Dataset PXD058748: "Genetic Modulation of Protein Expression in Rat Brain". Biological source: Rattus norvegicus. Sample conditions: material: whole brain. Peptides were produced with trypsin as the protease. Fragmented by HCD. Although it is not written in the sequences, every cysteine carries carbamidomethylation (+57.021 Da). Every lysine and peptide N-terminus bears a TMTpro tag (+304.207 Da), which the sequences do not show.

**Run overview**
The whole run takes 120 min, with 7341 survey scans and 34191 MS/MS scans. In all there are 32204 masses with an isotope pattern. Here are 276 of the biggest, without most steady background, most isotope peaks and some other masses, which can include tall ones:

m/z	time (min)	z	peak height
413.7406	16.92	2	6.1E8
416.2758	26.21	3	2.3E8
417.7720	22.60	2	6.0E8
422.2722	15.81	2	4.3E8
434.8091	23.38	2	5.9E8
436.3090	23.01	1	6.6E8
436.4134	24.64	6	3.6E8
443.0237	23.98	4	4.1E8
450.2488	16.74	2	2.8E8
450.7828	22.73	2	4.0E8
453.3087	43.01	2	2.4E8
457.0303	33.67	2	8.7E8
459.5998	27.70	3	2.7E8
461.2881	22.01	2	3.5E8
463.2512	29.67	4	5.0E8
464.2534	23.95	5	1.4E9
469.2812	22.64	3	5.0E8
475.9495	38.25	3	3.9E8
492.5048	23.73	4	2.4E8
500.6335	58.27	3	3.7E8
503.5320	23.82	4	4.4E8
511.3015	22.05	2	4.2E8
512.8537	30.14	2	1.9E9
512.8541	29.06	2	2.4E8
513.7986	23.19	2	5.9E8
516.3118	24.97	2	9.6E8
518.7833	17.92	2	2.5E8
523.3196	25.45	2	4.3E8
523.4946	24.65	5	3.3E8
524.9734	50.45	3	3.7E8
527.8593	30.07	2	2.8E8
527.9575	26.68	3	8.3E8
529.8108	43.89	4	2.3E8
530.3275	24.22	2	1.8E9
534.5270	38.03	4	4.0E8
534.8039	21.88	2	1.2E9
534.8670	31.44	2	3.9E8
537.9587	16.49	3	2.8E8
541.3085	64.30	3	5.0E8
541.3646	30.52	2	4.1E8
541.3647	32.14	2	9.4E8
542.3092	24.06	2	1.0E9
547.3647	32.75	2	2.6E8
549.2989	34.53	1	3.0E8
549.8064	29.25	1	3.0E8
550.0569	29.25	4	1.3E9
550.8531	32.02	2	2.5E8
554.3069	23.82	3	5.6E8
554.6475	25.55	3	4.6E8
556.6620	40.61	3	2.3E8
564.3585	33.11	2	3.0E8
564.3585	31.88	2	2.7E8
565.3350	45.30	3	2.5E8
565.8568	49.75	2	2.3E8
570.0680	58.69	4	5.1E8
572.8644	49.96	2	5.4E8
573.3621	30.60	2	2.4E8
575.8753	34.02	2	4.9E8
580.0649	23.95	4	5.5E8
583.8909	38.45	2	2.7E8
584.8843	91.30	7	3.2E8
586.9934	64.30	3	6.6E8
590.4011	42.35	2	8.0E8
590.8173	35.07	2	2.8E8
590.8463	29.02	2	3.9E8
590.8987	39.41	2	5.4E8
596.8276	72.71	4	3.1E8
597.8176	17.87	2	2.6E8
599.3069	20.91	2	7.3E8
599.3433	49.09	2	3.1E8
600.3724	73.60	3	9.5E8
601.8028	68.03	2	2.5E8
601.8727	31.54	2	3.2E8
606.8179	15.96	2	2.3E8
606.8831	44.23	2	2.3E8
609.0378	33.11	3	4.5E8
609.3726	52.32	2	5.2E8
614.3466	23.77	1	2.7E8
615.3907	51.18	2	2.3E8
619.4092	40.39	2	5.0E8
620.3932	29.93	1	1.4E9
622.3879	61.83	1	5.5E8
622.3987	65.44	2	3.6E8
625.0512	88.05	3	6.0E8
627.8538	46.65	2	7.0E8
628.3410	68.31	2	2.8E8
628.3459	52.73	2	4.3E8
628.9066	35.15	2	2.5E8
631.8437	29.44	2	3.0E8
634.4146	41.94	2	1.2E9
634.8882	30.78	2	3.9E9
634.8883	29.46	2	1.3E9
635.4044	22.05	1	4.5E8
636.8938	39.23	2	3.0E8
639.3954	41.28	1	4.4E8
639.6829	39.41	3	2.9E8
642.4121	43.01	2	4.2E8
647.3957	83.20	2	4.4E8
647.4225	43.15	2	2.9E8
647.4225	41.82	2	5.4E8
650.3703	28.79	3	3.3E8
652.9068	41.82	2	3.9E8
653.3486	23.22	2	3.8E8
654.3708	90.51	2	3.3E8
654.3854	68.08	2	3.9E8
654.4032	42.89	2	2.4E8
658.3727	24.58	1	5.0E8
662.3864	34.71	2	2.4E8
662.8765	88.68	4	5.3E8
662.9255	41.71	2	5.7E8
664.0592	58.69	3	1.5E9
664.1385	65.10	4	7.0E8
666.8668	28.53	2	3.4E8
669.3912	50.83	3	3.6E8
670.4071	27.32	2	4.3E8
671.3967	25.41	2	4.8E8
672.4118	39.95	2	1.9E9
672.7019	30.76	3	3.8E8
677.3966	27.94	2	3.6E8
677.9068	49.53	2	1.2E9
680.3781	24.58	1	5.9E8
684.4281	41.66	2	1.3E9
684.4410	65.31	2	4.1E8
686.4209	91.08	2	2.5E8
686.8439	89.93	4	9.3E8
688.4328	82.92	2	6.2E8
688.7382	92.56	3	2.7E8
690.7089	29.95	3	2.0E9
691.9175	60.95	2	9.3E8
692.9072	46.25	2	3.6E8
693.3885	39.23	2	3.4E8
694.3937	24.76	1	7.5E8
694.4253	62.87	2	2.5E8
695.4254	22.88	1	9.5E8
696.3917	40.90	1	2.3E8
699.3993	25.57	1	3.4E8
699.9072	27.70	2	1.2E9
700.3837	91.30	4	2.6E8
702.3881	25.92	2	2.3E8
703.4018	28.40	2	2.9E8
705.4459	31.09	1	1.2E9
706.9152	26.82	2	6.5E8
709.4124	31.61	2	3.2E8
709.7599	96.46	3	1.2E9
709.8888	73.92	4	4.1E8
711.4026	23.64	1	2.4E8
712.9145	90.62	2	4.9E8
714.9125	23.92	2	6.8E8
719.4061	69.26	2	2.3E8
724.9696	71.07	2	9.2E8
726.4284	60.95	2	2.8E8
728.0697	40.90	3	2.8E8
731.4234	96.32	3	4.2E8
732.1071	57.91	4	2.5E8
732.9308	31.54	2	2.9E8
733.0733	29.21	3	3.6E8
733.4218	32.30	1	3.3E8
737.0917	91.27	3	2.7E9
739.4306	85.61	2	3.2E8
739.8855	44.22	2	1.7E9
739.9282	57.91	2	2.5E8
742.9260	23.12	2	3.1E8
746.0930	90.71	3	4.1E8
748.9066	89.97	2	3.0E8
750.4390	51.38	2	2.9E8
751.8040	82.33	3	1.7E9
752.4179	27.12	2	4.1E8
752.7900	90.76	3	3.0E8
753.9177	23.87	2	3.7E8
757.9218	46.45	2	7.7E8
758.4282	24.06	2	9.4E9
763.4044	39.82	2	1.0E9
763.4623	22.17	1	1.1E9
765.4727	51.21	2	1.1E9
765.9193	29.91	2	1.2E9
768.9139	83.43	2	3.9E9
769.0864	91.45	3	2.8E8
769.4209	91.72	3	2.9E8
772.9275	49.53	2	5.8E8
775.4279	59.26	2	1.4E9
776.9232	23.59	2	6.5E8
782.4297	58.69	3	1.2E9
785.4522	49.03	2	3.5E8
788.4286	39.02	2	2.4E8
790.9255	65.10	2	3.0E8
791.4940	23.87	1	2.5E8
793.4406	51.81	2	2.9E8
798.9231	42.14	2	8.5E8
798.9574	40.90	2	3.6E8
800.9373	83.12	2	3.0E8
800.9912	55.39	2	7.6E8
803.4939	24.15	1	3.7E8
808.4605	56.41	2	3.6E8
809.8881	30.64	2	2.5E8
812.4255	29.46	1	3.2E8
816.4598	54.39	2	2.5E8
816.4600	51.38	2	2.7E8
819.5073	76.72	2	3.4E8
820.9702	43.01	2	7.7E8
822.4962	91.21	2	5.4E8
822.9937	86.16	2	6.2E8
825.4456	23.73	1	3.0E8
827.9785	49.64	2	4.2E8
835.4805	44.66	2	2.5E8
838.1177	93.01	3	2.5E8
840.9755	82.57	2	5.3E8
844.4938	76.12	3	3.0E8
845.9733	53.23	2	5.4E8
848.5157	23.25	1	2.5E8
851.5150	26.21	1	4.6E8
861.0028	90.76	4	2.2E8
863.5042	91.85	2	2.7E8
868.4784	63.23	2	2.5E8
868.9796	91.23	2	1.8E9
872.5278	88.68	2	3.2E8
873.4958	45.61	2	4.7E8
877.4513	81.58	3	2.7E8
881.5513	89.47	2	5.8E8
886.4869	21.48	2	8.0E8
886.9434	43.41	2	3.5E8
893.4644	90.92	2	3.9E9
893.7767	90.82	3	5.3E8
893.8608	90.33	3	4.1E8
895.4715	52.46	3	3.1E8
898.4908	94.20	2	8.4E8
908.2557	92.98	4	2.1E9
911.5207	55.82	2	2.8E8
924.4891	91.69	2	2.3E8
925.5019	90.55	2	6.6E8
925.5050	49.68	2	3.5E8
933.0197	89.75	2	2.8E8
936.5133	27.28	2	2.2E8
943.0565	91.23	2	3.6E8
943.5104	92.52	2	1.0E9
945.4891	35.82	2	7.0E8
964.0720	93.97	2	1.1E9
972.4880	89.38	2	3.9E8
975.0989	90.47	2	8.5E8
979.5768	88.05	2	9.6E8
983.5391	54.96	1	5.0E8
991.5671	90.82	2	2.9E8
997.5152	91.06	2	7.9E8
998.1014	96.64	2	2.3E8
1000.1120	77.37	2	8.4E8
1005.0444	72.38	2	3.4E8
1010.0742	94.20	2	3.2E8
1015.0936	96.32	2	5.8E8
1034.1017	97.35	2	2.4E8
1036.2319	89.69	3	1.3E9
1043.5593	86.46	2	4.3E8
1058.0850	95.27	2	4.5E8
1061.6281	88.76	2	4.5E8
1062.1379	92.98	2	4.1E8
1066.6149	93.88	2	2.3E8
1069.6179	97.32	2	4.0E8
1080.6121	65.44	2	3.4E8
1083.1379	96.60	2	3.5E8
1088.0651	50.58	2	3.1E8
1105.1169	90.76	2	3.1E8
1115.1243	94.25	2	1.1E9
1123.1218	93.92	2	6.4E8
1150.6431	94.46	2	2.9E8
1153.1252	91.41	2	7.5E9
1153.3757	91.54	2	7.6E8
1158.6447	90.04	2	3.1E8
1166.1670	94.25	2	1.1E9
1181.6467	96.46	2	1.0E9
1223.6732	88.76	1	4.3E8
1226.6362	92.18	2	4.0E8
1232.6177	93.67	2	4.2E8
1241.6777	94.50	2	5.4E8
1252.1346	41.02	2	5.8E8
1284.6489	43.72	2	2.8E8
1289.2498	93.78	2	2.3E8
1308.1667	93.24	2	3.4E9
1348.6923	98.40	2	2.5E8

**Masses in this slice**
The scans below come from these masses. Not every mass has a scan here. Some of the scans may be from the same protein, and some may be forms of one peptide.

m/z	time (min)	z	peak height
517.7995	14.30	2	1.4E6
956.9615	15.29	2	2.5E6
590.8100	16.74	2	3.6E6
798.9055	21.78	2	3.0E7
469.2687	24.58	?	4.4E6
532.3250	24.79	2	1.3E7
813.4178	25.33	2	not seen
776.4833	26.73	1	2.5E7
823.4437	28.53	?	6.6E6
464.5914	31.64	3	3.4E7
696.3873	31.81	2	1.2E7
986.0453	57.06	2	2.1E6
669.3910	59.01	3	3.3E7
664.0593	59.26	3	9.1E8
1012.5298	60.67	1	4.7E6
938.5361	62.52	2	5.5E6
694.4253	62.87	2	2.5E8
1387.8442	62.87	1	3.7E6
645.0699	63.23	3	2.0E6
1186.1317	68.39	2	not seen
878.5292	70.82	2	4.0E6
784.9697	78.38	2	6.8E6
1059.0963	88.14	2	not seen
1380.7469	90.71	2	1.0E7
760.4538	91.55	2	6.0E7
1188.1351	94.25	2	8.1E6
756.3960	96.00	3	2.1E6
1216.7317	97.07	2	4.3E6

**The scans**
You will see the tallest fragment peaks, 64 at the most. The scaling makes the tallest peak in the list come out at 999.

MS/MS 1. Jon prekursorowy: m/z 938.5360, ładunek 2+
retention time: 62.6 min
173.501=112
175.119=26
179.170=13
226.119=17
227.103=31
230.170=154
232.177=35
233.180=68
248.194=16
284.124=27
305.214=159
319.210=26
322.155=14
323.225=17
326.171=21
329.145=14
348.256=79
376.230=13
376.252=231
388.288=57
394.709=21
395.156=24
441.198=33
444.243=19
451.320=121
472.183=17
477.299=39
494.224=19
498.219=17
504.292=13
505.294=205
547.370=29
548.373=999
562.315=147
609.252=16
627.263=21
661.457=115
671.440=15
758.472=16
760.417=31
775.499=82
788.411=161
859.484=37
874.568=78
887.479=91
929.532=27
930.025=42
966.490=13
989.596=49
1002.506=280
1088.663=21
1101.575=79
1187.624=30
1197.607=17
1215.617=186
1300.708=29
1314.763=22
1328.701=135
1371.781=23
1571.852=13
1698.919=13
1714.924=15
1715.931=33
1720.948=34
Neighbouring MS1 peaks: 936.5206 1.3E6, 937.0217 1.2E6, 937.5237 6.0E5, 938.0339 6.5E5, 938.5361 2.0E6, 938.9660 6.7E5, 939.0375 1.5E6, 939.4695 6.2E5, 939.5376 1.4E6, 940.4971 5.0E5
Match: AEGPEVDVNLPK (99%)
Source protein: AHNAK nucleoprotein (Ahnak, A0ABK0LFP9)
Explained peaks: internal-PE = 227.103, internal-EGP = 284.124, intact tag = 305.214, internal-PEV = 326.171, internal-DVN = 329.145, a1 = 348.256, b1 = 376.252, internal-PEVD = 441.198, y1 = 451.320, a2 = 477.299, b2 = 505.294, y2 = 548.373, b3 = 562.315, y3 = 661.457, y4-NH3 = 758.472, a5 = 760.417, y4 = 775.499, b5 = 788.411, a6 = 859.484, y5 = 874.568, b6 = 887.479, parent-H2O++ = 929.532, parent-NH3++ = 930.025, y6 = 989.596, b7 = 1002.506, y7 = 1088.663, b8 = 1101.575, a9 = 1187.624, b9-H2O = 1197.607, b9 = 1215.617, a10 = 1300.708, y9 = 1314.763, b10 = 1328.701, y10 = 1371.781

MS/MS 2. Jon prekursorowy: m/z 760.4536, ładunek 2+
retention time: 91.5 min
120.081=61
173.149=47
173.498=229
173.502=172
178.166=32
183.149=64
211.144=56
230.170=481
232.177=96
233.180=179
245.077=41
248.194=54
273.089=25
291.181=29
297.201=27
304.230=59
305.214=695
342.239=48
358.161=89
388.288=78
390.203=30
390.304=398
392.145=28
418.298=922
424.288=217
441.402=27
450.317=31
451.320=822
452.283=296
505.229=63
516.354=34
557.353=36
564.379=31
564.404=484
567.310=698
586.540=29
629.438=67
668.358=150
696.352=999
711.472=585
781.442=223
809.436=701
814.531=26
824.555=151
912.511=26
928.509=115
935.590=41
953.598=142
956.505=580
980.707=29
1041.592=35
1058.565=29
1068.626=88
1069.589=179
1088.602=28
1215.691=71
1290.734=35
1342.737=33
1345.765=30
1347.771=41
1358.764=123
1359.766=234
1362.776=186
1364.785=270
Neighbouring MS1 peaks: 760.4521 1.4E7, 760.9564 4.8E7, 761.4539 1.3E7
Match: FDEIFLK (99%)
Source protein: Epidermal growth factor receptor pathway substrate 15-like 1 (Eps15l1, A0A0G2QC53)
Explained peaks: imm F = 120.081, internal-DE = 245.077, intact tag = 305.214, internal-DEI = 358.161, internal-EIF = 390.203, a1 = 424.288, y1 = 451.320, b1 = 452.283, internal-DEIF = 505.229, y2 = 564.404, b2 = 567.310, a3 = 668.358, b3 = 696.352, y3 = 711.472, a4 = 781.442, b4 = 809.436, y4 = 824.555, a5 = 928.509, y5-H2O = 935.590, y5 = 953.598, b5 = 956.505, a6 = 1041.592, y6 = 1068.626, b6 = 1069.589

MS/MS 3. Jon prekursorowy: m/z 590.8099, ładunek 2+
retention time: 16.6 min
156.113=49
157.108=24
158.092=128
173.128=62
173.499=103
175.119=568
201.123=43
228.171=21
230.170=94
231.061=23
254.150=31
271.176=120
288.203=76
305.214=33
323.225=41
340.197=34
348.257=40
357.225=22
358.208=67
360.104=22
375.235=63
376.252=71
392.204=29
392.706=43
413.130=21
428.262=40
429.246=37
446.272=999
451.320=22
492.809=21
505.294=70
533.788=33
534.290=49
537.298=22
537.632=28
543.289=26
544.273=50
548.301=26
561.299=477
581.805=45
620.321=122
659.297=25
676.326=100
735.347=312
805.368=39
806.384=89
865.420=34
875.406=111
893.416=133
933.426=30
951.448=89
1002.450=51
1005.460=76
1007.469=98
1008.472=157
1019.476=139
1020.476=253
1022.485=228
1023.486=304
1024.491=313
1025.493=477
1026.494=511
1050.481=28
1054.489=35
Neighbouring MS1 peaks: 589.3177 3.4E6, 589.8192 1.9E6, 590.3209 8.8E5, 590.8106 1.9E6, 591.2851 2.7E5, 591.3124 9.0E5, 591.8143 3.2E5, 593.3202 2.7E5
Match: AEDDASLR (99%)
Source protein: Deoxyuridine 5'-triphosphate nucleotidohydrolase (Dut, P70583)
Explained peaks: y1-H2O = 157.108, y1-NH3 = 158.092, internal-SL-CO = 173.128, y1 = 175.119, internal-SL = 201.123, internal-DD = 231.061, y2-NH3 = 271.176, y2 = 288.203, intact tag = 305.214, a1 = 348.257, y3-H2O = 357.225, y3-NH3 = 358.208, internal-EDD = 360.104, y3 = 375.235, b1 = 376.252, y4-H2O = 428.262, y4-NH3 = 429.246, y4 = 446.272, b2 = 505.294, y5-H2O = 543.289, y5-NH3 = 544.273, y5 = 561.299, parent-H2O++ = 581.805, b3 = 620.321, y6-NH3 = 659.297, y6 = 676.326, b4 = 735.347, y7 = 805.368, b5 = 806.384, a6 = 865.420, b6-H2O = 875.406, b6 = 893.416

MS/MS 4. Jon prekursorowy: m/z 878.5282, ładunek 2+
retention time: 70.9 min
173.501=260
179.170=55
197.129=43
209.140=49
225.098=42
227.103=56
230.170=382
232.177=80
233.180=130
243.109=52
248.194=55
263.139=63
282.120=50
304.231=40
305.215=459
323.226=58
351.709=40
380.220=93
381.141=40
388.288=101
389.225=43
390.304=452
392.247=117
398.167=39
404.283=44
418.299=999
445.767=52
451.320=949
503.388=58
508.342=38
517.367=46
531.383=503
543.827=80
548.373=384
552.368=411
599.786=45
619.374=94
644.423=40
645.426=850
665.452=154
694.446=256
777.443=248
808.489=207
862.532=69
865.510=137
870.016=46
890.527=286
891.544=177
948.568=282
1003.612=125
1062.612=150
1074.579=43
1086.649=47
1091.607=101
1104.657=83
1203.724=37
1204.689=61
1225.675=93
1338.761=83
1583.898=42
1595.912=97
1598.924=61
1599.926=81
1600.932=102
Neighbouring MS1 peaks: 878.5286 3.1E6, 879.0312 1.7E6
Match: ILYNGPEITK (99%)
Source protein: HECT domain E3 ubiquitin protein ligase 4 (Hectd4, A0A8I5ZZM0)
Explained peaks: internal-PE = 227.103, intact tag = 305.215, a1 = 390.304, internal-NGPE = 398.167, b1 = 418.299, y1 = 451.320, a2 = 503.388, b2 = 531.383, y2 = 552.368, y3 = 665.452, b3 = 694.446, b4 = 808.489, b5 = 865.510, parent-NH3++ = 870.016, y5 = 891.544, y6 = 948.568, y7 = 1062.612, b7-NH3 = 1074.579, b7 = 1091.607, b8 = 1204.689, y8 = 1225.675, y9 = 1338.761
Likely co-fragmented peptide: SLNTGIITVQNYGSHVPPK [z=3] - y2 = 548.373, b3 = 619.374, y3 = 645.426, b5 = 777.443, b6 = 890.527, b7 = 1003.612, b8 = 1104.657, b9 = 1203.724

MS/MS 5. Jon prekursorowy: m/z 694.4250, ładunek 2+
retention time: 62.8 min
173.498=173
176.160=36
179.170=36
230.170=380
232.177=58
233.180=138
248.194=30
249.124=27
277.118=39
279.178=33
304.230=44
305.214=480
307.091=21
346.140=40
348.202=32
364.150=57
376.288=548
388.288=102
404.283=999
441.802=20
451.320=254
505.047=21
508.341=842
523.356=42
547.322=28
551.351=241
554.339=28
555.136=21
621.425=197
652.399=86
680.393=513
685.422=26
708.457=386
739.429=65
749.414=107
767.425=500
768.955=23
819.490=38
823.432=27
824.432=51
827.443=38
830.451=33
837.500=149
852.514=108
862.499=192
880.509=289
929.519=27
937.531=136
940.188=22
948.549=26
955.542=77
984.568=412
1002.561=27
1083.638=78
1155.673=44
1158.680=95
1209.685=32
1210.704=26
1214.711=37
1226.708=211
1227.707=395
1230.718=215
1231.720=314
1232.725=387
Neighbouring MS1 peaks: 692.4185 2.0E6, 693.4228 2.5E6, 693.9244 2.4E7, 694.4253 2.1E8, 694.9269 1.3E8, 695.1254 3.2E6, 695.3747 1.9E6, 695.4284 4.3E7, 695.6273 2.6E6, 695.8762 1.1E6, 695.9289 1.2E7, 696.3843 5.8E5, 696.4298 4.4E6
Match: VFESIGK (99%)
Source protein: Prohibitin 1 (Phb1, P67779)
Explained peaks: internal-FE-CO = 249.124, internal-FE = 277.118, intact tag = 305.214, internal-FES-H2O = 346.140, internal-FES = 364.150, a1 = 376.288, b1 = 404.283, y1 = 451.320, y2 = 508.341, a2 = 523.356, b2 = 551.351, y3 = 621.425, a3 = 652.399, b3 = 680.393, parent-H2O++ = 685.422, y4 = 708.457, a4 = 739.429, b4-H2O = 749.414, b4 = 767.425, y5-H2O = 819.490, y5 = 837.500, a5 = 852.514, b5-H2O = 862.499, b5 = 880.509, b6 = 937.531, y6 = 984.568

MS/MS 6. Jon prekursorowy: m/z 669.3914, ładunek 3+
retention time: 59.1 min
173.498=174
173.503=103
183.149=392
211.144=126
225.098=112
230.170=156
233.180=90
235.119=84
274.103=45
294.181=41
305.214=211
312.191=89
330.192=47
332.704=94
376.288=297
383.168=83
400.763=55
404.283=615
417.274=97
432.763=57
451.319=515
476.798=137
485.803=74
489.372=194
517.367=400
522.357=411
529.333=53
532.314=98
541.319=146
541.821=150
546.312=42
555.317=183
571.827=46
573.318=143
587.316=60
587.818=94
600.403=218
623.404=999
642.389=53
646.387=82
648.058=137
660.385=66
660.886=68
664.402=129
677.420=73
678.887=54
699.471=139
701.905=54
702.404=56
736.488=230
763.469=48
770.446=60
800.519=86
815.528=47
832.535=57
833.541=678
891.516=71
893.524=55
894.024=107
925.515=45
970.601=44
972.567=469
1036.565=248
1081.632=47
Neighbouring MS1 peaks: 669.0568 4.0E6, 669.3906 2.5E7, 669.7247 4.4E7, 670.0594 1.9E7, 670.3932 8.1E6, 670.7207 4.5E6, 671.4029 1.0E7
Match: VIM[+15.9949]VTGDHPITAK (99%)
Source protein: Sodium/potassium-transporting ATPase subunit alpha-2 (Atp1a2, P06686) (or a close relative)
Explained peaks: internal-PI-CO = 183.149, internal-PI = 211.144, internal-HP = 235.119, internal-TGD = 274.103, internal-PIT-H2O = 294.181, intact tag = 305.214, internal-PIT = 312.191, a1 = 376.288, b1 = 404.283, y5++ = 417.274, y1 = 451.319, y6-H2O++ = 476.798, y6++ = 485.803, a2 = 489.372, b2 = 517.367, y2 = 522.357, y8++ = 571.827, b8++ = 587.316, b3-CH4SO = 600.403, y3 = 623.404, b3-H2O = 646.387, parent-CH4SO+++ = 648.058, b3 = 664.402, b4-CH4SO = 699.471, y4 = 736.488, b4 = 763.469, b5-CH4SO = 800.519, y5-H2O = 815.528, y5 = 833.541, y6 = 970.601, b7-CH4SO = 972.567, b7 = 1036.565

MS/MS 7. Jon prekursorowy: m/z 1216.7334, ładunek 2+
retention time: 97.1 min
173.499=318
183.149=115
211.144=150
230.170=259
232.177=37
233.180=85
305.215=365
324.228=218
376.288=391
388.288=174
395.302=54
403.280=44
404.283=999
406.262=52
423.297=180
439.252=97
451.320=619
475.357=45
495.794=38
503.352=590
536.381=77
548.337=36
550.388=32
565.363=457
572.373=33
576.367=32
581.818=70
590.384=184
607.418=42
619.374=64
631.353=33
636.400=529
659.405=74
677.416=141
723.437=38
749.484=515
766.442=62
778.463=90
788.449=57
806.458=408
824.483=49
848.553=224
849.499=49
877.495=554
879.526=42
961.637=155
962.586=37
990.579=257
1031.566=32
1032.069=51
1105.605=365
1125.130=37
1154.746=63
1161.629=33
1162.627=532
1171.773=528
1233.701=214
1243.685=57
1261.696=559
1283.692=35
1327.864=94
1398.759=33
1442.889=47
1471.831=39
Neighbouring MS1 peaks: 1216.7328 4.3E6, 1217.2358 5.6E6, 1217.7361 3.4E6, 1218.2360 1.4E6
Match: VVSSEALDGVPILVLANK (99%)
Source protein: ADP-ribosylation factor-related protein 1 (Arfrp1, Q63055)
Explained peaks: internal-PI-CO = 183.149, internal-PI = 211.144, intact tag = 305.215, internal-PIL = 324.228, a1 = 376.288, b1 = 404.283, internal-VPIL = 423.297, y1 = 451.320, a2 = 475.357, b2 = 503.352, internal-PILVL = 536.381, y2-NH3 = 548.337, y2 = 565.363, b3-H2O = 572.373, b3 = 590.384, internal-PILVLA = 607.418, y3-NH3 = 619.374, y3 = 636.400, b4-H2O = 659.405, b4 = 677.416, y4 = 749.484, a5 = 778.463, b5-H2O = 788.449, b5 = 806.458, y5 = 848.553, a6 = 849.499, b6 = 877.495, y6 = 961.637, a7 = 962.586, b7 = 990.579, b8 = 1105.605, y8-NH3 = 1154.746, b9 = 1162.627, y8 = 1171.773, a10 = 1233.701, b10-H2O = 1243.685, b10 = 1261.696, y10 = 1327.864, y11 = 1442.889, b12 = 1471.831

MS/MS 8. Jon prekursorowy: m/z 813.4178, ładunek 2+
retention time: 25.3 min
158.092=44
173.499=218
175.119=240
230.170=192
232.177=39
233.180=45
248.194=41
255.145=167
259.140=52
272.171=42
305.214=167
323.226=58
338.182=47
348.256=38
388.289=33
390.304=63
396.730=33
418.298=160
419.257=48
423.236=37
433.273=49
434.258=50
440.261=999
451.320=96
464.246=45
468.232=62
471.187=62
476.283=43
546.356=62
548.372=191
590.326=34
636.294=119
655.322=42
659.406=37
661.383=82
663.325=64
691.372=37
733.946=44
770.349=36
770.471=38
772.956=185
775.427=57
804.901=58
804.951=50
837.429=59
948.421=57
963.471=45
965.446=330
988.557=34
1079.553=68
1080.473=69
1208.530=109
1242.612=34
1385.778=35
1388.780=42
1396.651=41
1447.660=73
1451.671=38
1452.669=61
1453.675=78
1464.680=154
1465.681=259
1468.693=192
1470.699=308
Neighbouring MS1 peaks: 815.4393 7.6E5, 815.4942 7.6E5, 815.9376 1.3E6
Match: LQDNCTNSITR (99%)
Source protein: Transmembrane protein 120A (Tmem120a, Q5HZE2)
Explained peaks: y1-NH3 = 158.092, y1 = 175.119, y2-NH3 = 259.140, intact tag = 305.214, a1 = 390.304, b1 = 418.298, y4 = 476.283, b2 = 546.356, y5 = 590.326, b3 = 661.383, y6 = 691.372, b4 = 775.427, parent-NH3++ = 804.901, y8-NH3 = 948.421, y8 = 965.446, y9 = 1080.473, y10 = 1208.530

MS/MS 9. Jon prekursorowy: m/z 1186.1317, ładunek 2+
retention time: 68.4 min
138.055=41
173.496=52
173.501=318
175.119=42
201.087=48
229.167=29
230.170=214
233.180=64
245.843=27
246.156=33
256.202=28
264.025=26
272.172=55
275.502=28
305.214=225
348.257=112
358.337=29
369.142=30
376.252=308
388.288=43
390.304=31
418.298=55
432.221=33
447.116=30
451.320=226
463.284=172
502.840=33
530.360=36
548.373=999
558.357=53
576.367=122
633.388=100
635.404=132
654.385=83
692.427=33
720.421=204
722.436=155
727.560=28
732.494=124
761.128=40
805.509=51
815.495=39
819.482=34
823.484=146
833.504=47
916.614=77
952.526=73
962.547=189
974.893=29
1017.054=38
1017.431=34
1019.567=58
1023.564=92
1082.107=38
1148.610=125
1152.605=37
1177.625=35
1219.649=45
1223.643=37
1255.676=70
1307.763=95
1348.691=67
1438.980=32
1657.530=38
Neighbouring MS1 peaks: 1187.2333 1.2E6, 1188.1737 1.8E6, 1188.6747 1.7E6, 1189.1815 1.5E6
Match: ASLGSLEGEAEAETSSPK (99%)
Source protein: AHNAK nucleoprotein (Ahnak, A0ABK0LFP9)
Explained peaks: internal-EA = 201.087, intact tag = 305.214, a1 = 348.257, b1 = 376.252, y1 = 451.320, b2 = 463.284, y2-H2O = 530.360, y2 = 548.373, b3-H2O = 558.357, b3 = 576.367, b4 = 633.388, y3 = 635.404, a5 = 692.427, b5 = 720.421, y4 = 722.436, a6 = 805.509, b6-H2O = 815.495, y5 = 823.484, b6 = 833.504, y6 = 952.526, b7 = 962.547, b8 = 1019.567, y7 = 1023.564, b9 = 1148.610, y8 = 1152.605, b10 = 1219.649, y9 = 1223.643, b11 = 1348.691

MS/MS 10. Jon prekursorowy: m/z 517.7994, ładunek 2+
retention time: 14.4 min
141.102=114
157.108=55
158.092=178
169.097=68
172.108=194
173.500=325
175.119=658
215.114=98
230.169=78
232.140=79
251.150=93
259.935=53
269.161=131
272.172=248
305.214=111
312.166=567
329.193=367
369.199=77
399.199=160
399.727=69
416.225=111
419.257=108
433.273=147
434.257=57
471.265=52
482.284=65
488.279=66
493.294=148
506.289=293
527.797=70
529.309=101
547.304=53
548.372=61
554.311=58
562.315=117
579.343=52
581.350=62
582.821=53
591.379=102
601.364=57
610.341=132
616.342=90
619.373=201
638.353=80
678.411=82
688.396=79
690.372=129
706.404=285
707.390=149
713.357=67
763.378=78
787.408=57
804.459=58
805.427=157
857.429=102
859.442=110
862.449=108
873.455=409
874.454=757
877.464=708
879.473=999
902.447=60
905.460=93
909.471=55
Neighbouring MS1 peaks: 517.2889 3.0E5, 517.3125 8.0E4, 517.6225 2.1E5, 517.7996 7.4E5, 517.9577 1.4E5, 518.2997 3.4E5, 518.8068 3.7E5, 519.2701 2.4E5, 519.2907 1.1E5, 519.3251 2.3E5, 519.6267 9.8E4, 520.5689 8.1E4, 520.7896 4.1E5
Match: NSISPGR (99%)
Source protein: Adenomatous polyposis coli protein (Apc, P70478)
Explained peaks: y1-H2O = 157.108, y1-NH3 = 158.092, y1 = 175.119, y2-NH3 = 215.114, y2 = 232.140, intact tag = 305.214, y3-NH3 = 312.166, y3 = 329.193, y4-NH3 = 399.199, y4 = 416.225, b1 = 419.257, b2-H2O = 488.279, b2 = 506.289, y5 = 529.309, a3 = 591.379, b3-H2O = 601.364, y6 = 616.342, b3 = 619.373, a4 = 678.411, b4-H2O = 688.396, b4 = 706.404

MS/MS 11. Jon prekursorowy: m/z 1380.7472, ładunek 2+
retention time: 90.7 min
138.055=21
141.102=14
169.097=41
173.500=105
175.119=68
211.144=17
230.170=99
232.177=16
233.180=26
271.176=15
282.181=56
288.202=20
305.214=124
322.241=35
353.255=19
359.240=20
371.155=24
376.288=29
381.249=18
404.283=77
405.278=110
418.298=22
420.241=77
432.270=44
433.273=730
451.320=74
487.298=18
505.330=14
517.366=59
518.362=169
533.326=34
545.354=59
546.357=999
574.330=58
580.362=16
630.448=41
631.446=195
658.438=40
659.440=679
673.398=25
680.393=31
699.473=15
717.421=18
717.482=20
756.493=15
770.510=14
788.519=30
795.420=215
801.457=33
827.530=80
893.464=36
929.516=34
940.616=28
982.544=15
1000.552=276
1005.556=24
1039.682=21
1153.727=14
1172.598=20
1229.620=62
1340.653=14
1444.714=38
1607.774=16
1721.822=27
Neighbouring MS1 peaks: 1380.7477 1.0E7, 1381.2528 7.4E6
Match: QLIPALVNYSQGGDAQQVSQAIR (99%)
Source protein: Vacuolar protein sorting-associated protein 18 homolog (Vps18, F7F0E9)
Explained peaks: internal-PA-CO = 141.102, internal-PA = 169.097, y1 = 175.119, internal-IP = 211.144, y2-NH3 = 271.176, internal-IPA = 282.181, y2 = 288.202, intact tag = 305.214, y3 = 359.240, internal-PALV = 381.249, a1 = 405.278, b1 = 433.273, y4 = 487.298, a2 = 518.362, b2 = 546.357, y5 = 574.330, a3 = 631.446, b3 = 659.440, y6 = 673.398, b4 = 756.493, y7 = 801.457, b5 = 827.530, y8 = 929.516, b6 = 940.616, y9-H2O = 982.544, y9 = 1000.552, b7 = 1039.682, b8 = 1153.727, y11 = 1172.598, y12 = 1229.620, y13-NH3 = 1340.653, y14 = 1444.714, y15 = 1607.774, y16 = 1721.822

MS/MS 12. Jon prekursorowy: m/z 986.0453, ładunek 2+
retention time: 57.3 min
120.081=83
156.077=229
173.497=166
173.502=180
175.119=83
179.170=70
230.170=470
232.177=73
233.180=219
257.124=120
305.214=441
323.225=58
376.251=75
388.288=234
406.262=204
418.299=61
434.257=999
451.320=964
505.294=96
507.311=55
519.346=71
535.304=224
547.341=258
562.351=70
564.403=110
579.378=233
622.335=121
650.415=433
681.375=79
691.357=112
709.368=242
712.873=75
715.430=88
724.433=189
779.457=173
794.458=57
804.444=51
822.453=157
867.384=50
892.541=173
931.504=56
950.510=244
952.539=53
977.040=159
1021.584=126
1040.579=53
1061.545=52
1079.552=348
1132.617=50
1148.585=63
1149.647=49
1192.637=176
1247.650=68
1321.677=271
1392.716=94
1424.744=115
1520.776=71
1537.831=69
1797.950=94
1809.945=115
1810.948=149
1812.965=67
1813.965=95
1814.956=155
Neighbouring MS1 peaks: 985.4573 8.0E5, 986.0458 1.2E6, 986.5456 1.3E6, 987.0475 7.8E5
Match: ETSSLQELEAQK (99%)
Source protein: Epidermal growth factor receptor pathway substrate 15-like 1 (Eps15l1, A0A0G2QC53)
Explained peaks: intact tag = 305.214, a1 = 406.262, b1 = 434.257, y1 = 451.320, a2 = 507.311, b2 = 535.304, y2-NH3 = 562.351, y2 = 579.378, b3 = 622.335, y3 = 650.415, a4 = 681.375, b4-H2O = 691.357, b4 = 709.368, y4 = 779.457, a5 = 794.458, b5-H2O = 804.444, b5 = 822.453, y5 = 892.541, b6 = 950.510, parent-H2O++ = 977.040, y6 = 1021.584, b7-H2O = 1061.545, b7 = 1079.552, y7-NH3 = 1132.617, y7 = 1149.647, b8 = 1192.637, b9 = 1321.677, b10 = 1392.716, b11 = 1520.776, y11 = 1537.831

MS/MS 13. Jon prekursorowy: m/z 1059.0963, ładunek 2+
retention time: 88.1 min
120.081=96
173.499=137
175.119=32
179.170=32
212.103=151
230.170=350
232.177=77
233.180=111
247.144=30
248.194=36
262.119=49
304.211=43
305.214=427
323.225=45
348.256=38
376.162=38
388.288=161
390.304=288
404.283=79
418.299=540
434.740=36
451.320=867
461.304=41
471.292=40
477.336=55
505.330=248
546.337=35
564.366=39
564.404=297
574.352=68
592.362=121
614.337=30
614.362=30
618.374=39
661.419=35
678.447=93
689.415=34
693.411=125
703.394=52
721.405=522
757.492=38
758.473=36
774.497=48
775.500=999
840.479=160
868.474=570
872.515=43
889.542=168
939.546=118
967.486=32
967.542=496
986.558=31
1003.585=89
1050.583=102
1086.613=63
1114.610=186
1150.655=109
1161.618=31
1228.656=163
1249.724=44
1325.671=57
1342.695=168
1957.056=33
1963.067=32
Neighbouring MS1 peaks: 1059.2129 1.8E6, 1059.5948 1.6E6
Match: LSSEFVFNNPNIK (99%)
Source protein: Iron-sulfur cluster assembly 1 homolog, mitochondrial (Isca1, Q80W96)
Explained peaks: imm F = 120.081, internal-NP = 212.103, internal-FV = 247.144, internal-FN = 262.119, intact tag = 305.214, internal-FNN = 376.162, a1 = 390.304, b1 = 418.299, y1 = 451.320, a2 = 477.336, b2 = 505.330, a3 = 564.366, y2 = 564.404, b3-H2O = 574.352, b3 = 592.362, y3-NH3 = 661.419, y3 = 678.447, a4 = 693.411, b4-H2O = 703.394, b4 = 721.405, y4-H2O = 757.492, y4-NH3 = 758.473, y4 = 775.500, a5 = 840.479, b5 = 868.474, y5-NH3 = 872.515, y5 = 889.542, a6 = 939.546, b6 = 967.542, y6-NH3 = 986.558, y6 = 1003.585, parent-NH3++ = 1050.583, a7 = 1086.613, b7 = 1114.610, y7 = 1150.655, b8 = 1228.656, y8 = 1249.724, b9-NH3 = 1325.671, b9 = 1342.695

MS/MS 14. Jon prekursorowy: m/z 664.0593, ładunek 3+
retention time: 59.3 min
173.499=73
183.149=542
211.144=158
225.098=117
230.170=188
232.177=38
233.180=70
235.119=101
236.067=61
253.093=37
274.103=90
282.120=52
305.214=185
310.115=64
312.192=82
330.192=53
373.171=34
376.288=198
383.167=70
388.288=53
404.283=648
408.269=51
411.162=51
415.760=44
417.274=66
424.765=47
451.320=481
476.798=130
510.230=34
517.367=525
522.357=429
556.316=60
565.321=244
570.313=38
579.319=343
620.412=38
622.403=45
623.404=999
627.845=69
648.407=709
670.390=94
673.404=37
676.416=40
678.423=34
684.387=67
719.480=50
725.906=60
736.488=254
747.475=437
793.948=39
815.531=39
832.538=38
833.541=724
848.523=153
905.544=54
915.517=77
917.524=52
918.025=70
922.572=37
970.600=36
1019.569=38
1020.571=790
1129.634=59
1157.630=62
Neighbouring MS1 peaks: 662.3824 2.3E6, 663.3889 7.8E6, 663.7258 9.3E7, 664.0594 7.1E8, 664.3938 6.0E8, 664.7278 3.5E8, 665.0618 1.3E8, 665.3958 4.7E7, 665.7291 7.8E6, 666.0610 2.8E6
Relative to scan 6, this peptide measures about 16.00 Da lighter. Shared peaks include that scan's b2, y1, y2, y3, y4, y5, y5++ and y6. Shifted by that mass, divided by the ion's charge: scan 6's b3 to 648.407, b4 to 747.475, b7 to 1020.571, b8++ to 579.319.
Match: VIMVTGDHPITAK (99%)
Source protein: Sodium/potassium-transporting ATPase subunit alpha-2 (Atp1a2, P06686) (or a close relative)
Explained peaks: internal-PI-CO = 183.149, internal-PI = 211.144, internal-DH-CO = 225.098, internal-HP = 235.119, internal-DH = 253.093, internal-TGD = 274.103, intact tag = 305.214, internal-GDH = 310.115, internal-PIT = 312.192, internal-VTGD = 373.171, a1 = 376.288, b1 = 404.283, y5-H2O++ = 408.269, internal-TGDH = 411.162, y5++ = 417.274, y1 = 451.320, y6-H2O++ = 476.798, b2 = 517.367, y2 = 522.357, b8-H2O++ = 570.313, b8++ = 579.319, a3 = 620.412, y3 = 623.404, b9++ = 627.845, b3 = 648.407, b10++ = 684.387, a4 = 719.480, b11-H2O++ = 725.906, y4 = 736.488, b4 = 747.475, y12++ = 793.948, y5-H2O = 815.531, y5 = 833.541, b5 = 848.523, b6 = 905.544, y6 = 970.600, b7 = 1020.571, a8 = 1129.634, b8 = 1157.630

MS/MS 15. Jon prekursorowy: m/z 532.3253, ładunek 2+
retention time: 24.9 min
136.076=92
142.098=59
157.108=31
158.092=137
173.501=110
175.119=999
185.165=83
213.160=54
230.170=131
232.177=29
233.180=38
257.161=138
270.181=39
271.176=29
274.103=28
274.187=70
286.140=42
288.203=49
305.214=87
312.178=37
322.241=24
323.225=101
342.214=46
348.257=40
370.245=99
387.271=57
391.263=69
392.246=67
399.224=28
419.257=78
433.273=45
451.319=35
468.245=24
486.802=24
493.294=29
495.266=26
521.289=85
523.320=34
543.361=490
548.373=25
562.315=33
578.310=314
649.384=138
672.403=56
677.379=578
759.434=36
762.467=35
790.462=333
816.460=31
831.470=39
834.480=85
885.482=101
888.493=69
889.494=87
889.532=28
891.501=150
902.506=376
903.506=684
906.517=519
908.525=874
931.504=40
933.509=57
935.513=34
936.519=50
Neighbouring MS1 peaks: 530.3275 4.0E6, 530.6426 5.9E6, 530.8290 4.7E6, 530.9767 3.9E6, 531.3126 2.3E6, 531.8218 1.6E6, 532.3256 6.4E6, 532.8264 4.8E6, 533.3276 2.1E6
Match: SEGVLVR (99%)
Source protein: HECT domain E3 ubiquitin protein ligase 4 (Hectd4, A0A8I5ZZM0)
Explained peaks: y1-H2O = 157.108, y1-NH3 = 158.092, y1 = 175.119, internal-VL-CO = 185.165, internal-VL = 213.160, y2-NH3 = 257.161, internal-GVL = 270.181, y2 = 274.187, internal-EGV = 286.140, intact tag = 305.214, y3-NH3 = 370.245, y3 = 387.271, b1 = 392.246, internal-EGVL = 399.224, a2 = 493.294, b2 = 521.289, parent-H2O++ = 523.320, y5 = 543.361, b3 = 578.310, a4 = 649.384, y6 = 672.403, b4 = 677.379, a5 = 762.467, b5 = 790.462, b6 = 889.532

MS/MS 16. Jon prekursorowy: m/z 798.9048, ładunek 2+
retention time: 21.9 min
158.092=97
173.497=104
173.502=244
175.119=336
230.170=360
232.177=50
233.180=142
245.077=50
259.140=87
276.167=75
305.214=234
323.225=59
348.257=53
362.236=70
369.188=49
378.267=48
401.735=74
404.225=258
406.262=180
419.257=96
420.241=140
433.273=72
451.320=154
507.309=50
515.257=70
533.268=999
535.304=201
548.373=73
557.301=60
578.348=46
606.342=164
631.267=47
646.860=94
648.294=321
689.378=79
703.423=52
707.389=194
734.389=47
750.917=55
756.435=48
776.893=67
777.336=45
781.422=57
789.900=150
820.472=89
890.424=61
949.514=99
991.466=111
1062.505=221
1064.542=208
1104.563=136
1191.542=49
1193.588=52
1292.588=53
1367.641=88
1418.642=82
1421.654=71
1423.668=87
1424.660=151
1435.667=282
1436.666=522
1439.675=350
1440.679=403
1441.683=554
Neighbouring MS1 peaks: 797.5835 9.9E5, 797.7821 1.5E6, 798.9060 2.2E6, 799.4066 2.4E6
Match: TEATLEDEQTR (99%)
Source protein: Ribosome-binding protein 1 (Rrbp1, F1M853)
Explained peaks: y1-NH3 = 158.092, y1 = 175.119, internal-ED = 245.077, y2-NH3 = 259.140, y2 = 276.167, intact tag = 305.214, a1 = 378.267, y3 = 404.225, b1 = 406.262, a2 = 507.309, y4-H2O = 515.257, y4 = 533.268, b2 = 535.304, a3 = 578.348, b3 = 606.342, y5-NH3 = 631.267, y5 = 648.294, b4-H2O = 689.378, b4 = 707.389, y6 = 777.336, parent-H2O++ = 789.900, b5 = 820.472, y7 = 890.424, b6 = 949.514, y8 = 991.466, y9 = 1062.505, b7 = 1064.542, y10 = 1191.542, b8 = 1193.588

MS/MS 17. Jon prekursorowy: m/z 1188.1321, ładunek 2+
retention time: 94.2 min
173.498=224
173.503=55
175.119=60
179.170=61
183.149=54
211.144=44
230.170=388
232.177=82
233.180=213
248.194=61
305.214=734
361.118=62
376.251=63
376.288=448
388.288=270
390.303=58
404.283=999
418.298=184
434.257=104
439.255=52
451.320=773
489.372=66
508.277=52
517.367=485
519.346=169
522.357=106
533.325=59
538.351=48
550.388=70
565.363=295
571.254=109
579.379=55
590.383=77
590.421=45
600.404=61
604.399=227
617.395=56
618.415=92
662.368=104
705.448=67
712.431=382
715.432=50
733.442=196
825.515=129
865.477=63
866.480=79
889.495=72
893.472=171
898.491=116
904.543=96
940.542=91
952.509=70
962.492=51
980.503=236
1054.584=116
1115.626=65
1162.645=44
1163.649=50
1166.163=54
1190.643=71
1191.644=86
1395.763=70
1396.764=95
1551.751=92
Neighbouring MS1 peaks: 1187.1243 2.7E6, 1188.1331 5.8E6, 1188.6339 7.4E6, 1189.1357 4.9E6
Match: VLSECSPLMNDIFNK (99%)
Source protein: Coatomer subunit beta (Copb1, P23514)
Explained peaks: internal-PL-CO = 183.149, internal-PL = 211.144, intact tag = 305.214, internal-MND = 361.118, a1 = 376.288, b1 = 404.283, y1 = 451.320, a2 = 489.372, b2 = 517.367, y2 = 565.363, internal-PLMND = 571.254, b3 = 604.399, a4 = 705.448, y3 = 712.431, b4-H2O = 715.432, b4 = 733.442, y4 = 825.515, a5 = 865.477, b5 = 893.472, y5 = 940.542, a6 = 952.509, b6-H2O = 962.492, b6 = 980.503, y6 = 1054.584, a8 = 1162.645, a8 isotope = 1163.649, b8 = 1190.643, b8 isotope = 1191.644, y9 = 1395.763, y9 isotope = 1396.764

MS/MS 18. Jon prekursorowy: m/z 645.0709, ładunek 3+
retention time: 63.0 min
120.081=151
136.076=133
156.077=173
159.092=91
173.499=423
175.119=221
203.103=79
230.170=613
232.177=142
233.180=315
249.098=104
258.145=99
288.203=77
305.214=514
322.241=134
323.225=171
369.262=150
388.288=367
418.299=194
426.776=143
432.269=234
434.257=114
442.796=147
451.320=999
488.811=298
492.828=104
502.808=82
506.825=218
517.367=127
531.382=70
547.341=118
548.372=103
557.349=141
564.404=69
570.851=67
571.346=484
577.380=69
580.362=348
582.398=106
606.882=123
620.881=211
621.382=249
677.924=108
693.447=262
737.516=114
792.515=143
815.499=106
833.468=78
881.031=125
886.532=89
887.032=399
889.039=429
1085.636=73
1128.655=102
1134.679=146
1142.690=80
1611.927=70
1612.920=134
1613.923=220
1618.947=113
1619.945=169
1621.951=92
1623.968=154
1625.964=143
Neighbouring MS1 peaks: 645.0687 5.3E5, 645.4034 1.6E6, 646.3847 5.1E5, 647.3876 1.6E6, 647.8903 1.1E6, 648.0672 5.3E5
Match: KFQEVLEK (99%)
Source protein: Similar to RIKEN cDNA C130096D04 gene (Predicted) (Tcp11l1, A6HNU7)
Explained peaks: imm F = 120.081, intact tag = 305.214, b1++ = 369.262, b2++ = 442.796, y1 = 451.320, b3++ = 506.825, b4++ = 571.346, y2 = 580.362, b5++ = 620.881, b5++ isotope = 621.382, y3 = 693.447, b1 = 737.516, y4 = 792.515

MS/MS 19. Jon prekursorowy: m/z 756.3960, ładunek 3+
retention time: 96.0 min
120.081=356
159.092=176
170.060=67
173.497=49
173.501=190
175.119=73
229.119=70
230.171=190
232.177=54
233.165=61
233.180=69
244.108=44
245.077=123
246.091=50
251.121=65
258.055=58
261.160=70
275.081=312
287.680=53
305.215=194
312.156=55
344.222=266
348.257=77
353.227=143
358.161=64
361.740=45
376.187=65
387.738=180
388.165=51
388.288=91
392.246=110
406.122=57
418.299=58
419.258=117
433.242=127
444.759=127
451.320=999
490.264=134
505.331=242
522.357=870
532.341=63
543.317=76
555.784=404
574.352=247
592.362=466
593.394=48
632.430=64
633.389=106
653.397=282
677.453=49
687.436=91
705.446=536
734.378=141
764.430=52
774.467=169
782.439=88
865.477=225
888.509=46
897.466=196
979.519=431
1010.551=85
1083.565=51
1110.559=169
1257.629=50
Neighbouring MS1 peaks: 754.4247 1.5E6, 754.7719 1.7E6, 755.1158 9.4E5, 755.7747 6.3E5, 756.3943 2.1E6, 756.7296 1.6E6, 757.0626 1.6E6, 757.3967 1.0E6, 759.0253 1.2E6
Match: SLSLCNMFLDEMAK (99%)
Source protein: Nck-associated protein 1 (Nckap1, P55161)
Explained peaks: imm F = 120.081, internal-LD = 229.119, internal-FL-CO = 233.165, internal-DE = 245.077, internal-NM = 246.091, internal-FL = 261.160, internal-CN = 275.081, intact tag = 305.215, internal-LDE = 358.161, internal-FLD = 376.187, internal-LCN = 388.165, b1 = 392.246, internal-CNM = 406.122, y1 = 451.320, b2 = 505.331, y2 = 522.357, b3-H2O = 574.352, b3 = 592.362, y3 = 653.397, a4 = 677.453, b4-H2O = 687.436, b4 = 705.446, y4-H2O = 764.430, y4 = 782.439, b5 = 865.477, y5 = 897.466, b6 = 979.519, y6 = 1010.551, b7 = 1110.559, b8 = 1257.629

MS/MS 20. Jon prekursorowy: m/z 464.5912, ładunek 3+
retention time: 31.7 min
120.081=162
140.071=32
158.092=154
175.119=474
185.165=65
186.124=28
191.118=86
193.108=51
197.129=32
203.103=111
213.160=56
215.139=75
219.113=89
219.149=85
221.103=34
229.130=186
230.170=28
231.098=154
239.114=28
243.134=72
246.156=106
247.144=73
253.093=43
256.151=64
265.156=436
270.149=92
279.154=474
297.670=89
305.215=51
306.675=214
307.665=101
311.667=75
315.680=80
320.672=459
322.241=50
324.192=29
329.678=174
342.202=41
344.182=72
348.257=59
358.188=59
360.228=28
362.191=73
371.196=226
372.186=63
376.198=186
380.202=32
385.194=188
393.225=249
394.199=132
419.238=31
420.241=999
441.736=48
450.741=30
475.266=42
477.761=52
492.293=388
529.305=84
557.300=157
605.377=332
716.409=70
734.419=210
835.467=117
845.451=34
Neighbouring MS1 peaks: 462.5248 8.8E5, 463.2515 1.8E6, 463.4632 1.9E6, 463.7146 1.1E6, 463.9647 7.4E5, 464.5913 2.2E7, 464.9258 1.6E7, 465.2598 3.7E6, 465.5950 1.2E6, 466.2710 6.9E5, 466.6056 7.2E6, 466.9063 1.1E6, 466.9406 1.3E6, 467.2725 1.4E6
Match: DHTEIVFAR (99%)
Source protein: Sodium/potassium-transporting ATPase subunit alpha-2 (Atp1a2, P06686)
Explained peaks: imm F = 120.081, y1-NH3 = 158.092, y1 = 175.119, internal-IV-CO = 185.165, internal-FA-CO = 191.118, internal-TE-CO = 203.103, internal-IV = 213.160, internal-EI-CO = 215.139, internal-FA = 219.113, internal-VF-CO = 219.149, internal-HT-H2O = 221.103, y2-NH3 = 229.130, internal-TE = 231.098, internal-HT = 239.114, internal-EI = 243.134, y2 = 246.156, internal-VF = 247.144, b2-H2O++ = 270.149, b2++ = 279.154, intact tag = 305.215, b3-H2O++ = 320.672, internal-EIV-H2O = 324.192, b3++ = 329.678, internal-EIV = 342.202, internal-TEI = 344.182, internal-IVF = 360.228, y3-NH3 = 376.198, b4-H2O++ = 385.194, y3 = 393.225, b4++ = 394.199, b1 = 420.241, b5-H2O++ = 441.736, b5++ = 450.741, y4-NH3 = 475.266, y8-H2O++ = 477.761, y4 = 492.293, a2 = 529.305, b2 = 557.300, y5 = 605.377, y6-H2O = 716.409, y6 = 734.419, y7 = 835.467

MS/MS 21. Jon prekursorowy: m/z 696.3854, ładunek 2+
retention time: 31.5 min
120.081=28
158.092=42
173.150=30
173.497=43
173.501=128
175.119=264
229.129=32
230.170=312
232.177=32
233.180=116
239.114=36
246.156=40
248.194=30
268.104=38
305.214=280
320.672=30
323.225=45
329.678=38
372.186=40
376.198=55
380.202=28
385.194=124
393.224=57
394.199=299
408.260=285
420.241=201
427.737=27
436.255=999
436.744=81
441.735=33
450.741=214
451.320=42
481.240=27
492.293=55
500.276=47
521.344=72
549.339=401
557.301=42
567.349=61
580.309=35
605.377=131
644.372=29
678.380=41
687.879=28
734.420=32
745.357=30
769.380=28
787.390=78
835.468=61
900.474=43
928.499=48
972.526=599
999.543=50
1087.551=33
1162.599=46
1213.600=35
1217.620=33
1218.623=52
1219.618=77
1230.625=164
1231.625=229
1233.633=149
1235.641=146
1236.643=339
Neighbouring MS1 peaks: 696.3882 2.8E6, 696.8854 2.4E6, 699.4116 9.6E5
The same neutral mass as scan 20, at another charge and at about the same time. The peaks in common include scan 20's b5++, y1, y2, y3, y4, y5, y6 and y7.
Match: DHTEIVFAR (99%)
Source protein: Sodium/potassium-transporting ATPase subunit alpha-2 (Atp1a2, P06686)
Explained peaks: imm F = 120.081, y1-NH3 = 158.092, y1 = 175.119, y2-NH3 = 229.129, y2 = 246.156, intact tag = 305.214, y3-NH3 = 376.198, b4-H2O++ = 385.194, y3 = 393.224, b4++ = 394.199, b1 = 420.241, b5-H2O++ = 441.735, b5++ = 450.741, internal-HTEI = 481.240, y4 = 492.293, b6++ = 500.276, b2 = 557.301, y5 = 605.377, y6 = 734.420, b4-H2O = 769.380, b4 = 787.390, y7 = 835.468, b5 = 900.474, y8 = 972.526, b6 = 999.543

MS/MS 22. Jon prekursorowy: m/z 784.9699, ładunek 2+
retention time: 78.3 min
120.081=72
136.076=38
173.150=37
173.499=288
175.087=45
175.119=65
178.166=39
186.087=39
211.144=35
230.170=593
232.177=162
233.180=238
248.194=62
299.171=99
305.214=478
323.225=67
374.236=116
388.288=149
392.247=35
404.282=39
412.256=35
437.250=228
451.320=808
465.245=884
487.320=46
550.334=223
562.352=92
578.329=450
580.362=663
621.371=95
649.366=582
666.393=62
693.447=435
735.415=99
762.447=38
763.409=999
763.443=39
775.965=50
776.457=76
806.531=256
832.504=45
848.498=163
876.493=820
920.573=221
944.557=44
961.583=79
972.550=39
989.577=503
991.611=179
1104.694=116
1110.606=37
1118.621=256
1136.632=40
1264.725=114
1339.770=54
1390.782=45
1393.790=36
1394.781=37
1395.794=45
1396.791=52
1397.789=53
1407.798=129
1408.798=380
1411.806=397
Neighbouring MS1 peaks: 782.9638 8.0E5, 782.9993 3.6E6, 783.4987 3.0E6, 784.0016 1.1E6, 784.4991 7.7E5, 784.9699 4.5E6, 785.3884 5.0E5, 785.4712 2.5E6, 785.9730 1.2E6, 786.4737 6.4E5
Match: CLANLIEK (99%)
Source protein: Complement C2 (Q7TP05)
Explained peaks: internal-AN = 186.087, internal-LAN = 299.171, intact tag = 305.214, internal-LANL = 412.256, a1 = 437.250, y1 = 451.320, b1 = 465.245, a2 = 550.334, y2-H2O = 562.352, b2 = 578.329, y2 = 580.362, a3 = 621.371, b3 = 649.366, y3 = 693.447, a4 = 735.415, b4 = 763.409, parent-H2O++ = 775.965, parent-NH3++ = 776.457, y4 = 806.531, a5 = 848.498, b5 = 876.493, y5 = 920.573, a6 = 961.583, b6-NH3 = 972.550, b6 = 989.577, y6 = 991.611, y7 = 1104.694, b7 = 1118.621

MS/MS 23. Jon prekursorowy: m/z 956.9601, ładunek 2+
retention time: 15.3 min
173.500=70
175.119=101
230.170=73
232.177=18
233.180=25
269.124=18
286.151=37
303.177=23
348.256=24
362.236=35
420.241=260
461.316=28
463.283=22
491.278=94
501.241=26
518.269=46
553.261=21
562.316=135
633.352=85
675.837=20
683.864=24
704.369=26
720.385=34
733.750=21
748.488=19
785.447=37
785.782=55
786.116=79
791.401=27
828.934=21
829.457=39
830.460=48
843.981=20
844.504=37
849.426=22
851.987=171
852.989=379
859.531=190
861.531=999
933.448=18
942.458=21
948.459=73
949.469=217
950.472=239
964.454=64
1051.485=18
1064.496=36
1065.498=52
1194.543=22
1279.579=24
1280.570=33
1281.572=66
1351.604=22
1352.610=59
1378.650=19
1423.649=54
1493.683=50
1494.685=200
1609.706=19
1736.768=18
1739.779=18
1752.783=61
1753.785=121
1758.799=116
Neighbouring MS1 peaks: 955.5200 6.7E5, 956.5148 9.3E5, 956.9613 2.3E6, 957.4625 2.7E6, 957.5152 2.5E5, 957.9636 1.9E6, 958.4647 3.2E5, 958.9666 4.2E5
Match: DAAASEDSASSVSQQR (99%)
Source protein: TP53-binding protein 1 (Tp53bp1, F1M842)
Explained peaks: y1 = 175.119, y2-NH3 = 286.151, y2 = 303.177, b1 = 420.241, a2 = 463.283, b2 = 491.278, y4-NH3 = 501.241, y4 = 518.269, b3 = 562.316, b4 = 633.352, y6 = 704.369, b5 = 720.385, y7 = 791.401, b6 = 849.426, y9 = 949.469, y9 isotope = 950.472, b7 = 964.454, b8 = 1051.485, y10 = 1064.496, y12 = 1280.570, y13 = 1351.604, y15 = 1493.683

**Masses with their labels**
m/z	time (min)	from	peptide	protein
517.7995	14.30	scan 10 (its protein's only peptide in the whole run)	NSISPGR	Apc (rests on one peptide)
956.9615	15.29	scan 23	DAAASEDSASSVSQQR	Tp53bp1
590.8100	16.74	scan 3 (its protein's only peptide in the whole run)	AEDDASLR	Dut (rests on one peptide)
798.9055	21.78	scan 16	TEATLEDEQTR	Rrbp1
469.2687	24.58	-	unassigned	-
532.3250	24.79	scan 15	SEGVLVR	Hectd4
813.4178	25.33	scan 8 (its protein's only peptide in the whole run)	LQDNCTNSITR	Tmem120a (rests on one peptide)
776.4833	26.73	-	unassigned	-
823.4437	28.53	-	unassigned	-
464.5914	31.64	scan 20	DHTEIVFAR	Atp1a2
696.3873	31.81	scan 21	DHTEIVFAR	Atp1a2
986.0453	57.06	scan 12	ETSSLQELEAQK	Eps15l1
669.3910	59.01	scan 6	VIM[+15.9949]VTGDHPITAK	Atp1a2 (or a close relative)
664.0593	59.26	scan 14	VIMVTGDHPITAK	Atp1a2 (or a close relative)
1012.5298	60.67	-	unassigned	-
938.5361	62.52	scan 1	AEGPEVDVNLPK	Ahnak
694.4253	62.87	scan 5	VFESIGK	Phb1
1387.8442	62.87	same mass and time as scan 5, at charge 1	VFESIGK	Phb1
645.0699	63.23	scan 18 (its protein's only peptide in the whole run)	KFQEVLEK	Tcp11l1 (rests on one peptide)
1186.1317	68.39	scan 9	ASLGSLEGEAEAETSSPK	Ahnak
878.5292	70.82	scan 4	ILYNGPEITK	Hectd4
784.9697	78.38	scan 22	CLANLIEK	Complement C2 (Q7TP05)
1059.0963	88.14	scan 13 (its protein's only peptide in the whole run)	LSSEFVFNNPNIK	Isca1 (rests on one peptide)
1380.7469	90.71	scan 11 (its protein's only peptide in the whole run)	QLIPALVNYSQGGDAQQVSQAIR	Vps18 (rests on one peptide)
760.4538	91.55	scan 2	FDEIFLK	Eps15l1
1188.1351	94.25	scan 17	VLSECSPLMNDIFNK	Copb1
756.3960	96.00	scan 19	SLSLCNMFLDEMAK	Nckap1
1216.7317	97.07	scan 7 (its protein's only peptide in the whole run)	VVSSEALDGVPILVLANK	Arfrp1 (rests on one peptide)

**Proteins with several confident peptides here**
- Scans 1 and 9: 2 peptides of AHNAK nucleoprotein (Ahnak, A0ABK0LFP9). These scans cover residues 794-805 and 5543-5560 of its 5678 residues.
- Scans 2 and 12: 2 peptides of Epidermal growth factor receptor pathway substrate 15-like 1 (Eps15l1, A0A0G2QC53). These scans cover residues 279-285 and 431-442 of its 878 residues.
- Scans 4 and 15: 2 peptides of HECT domain E3 ubiquitin protein ligase 4 (Hectd4, A0A8I5ZZM0). These scans cover residues 1298-1307 and 2904-2910 of its 4506 residues.
- Scans 6, 14, 20 and 21: 2 peptides of Sodium/potassium-transporting ATPase subunit alpha-2 (Atp1a2, P06686). These scans cover residues 610-622 and 681-689 of its 1020 residues. 1 of the peptides could also come from a close relative.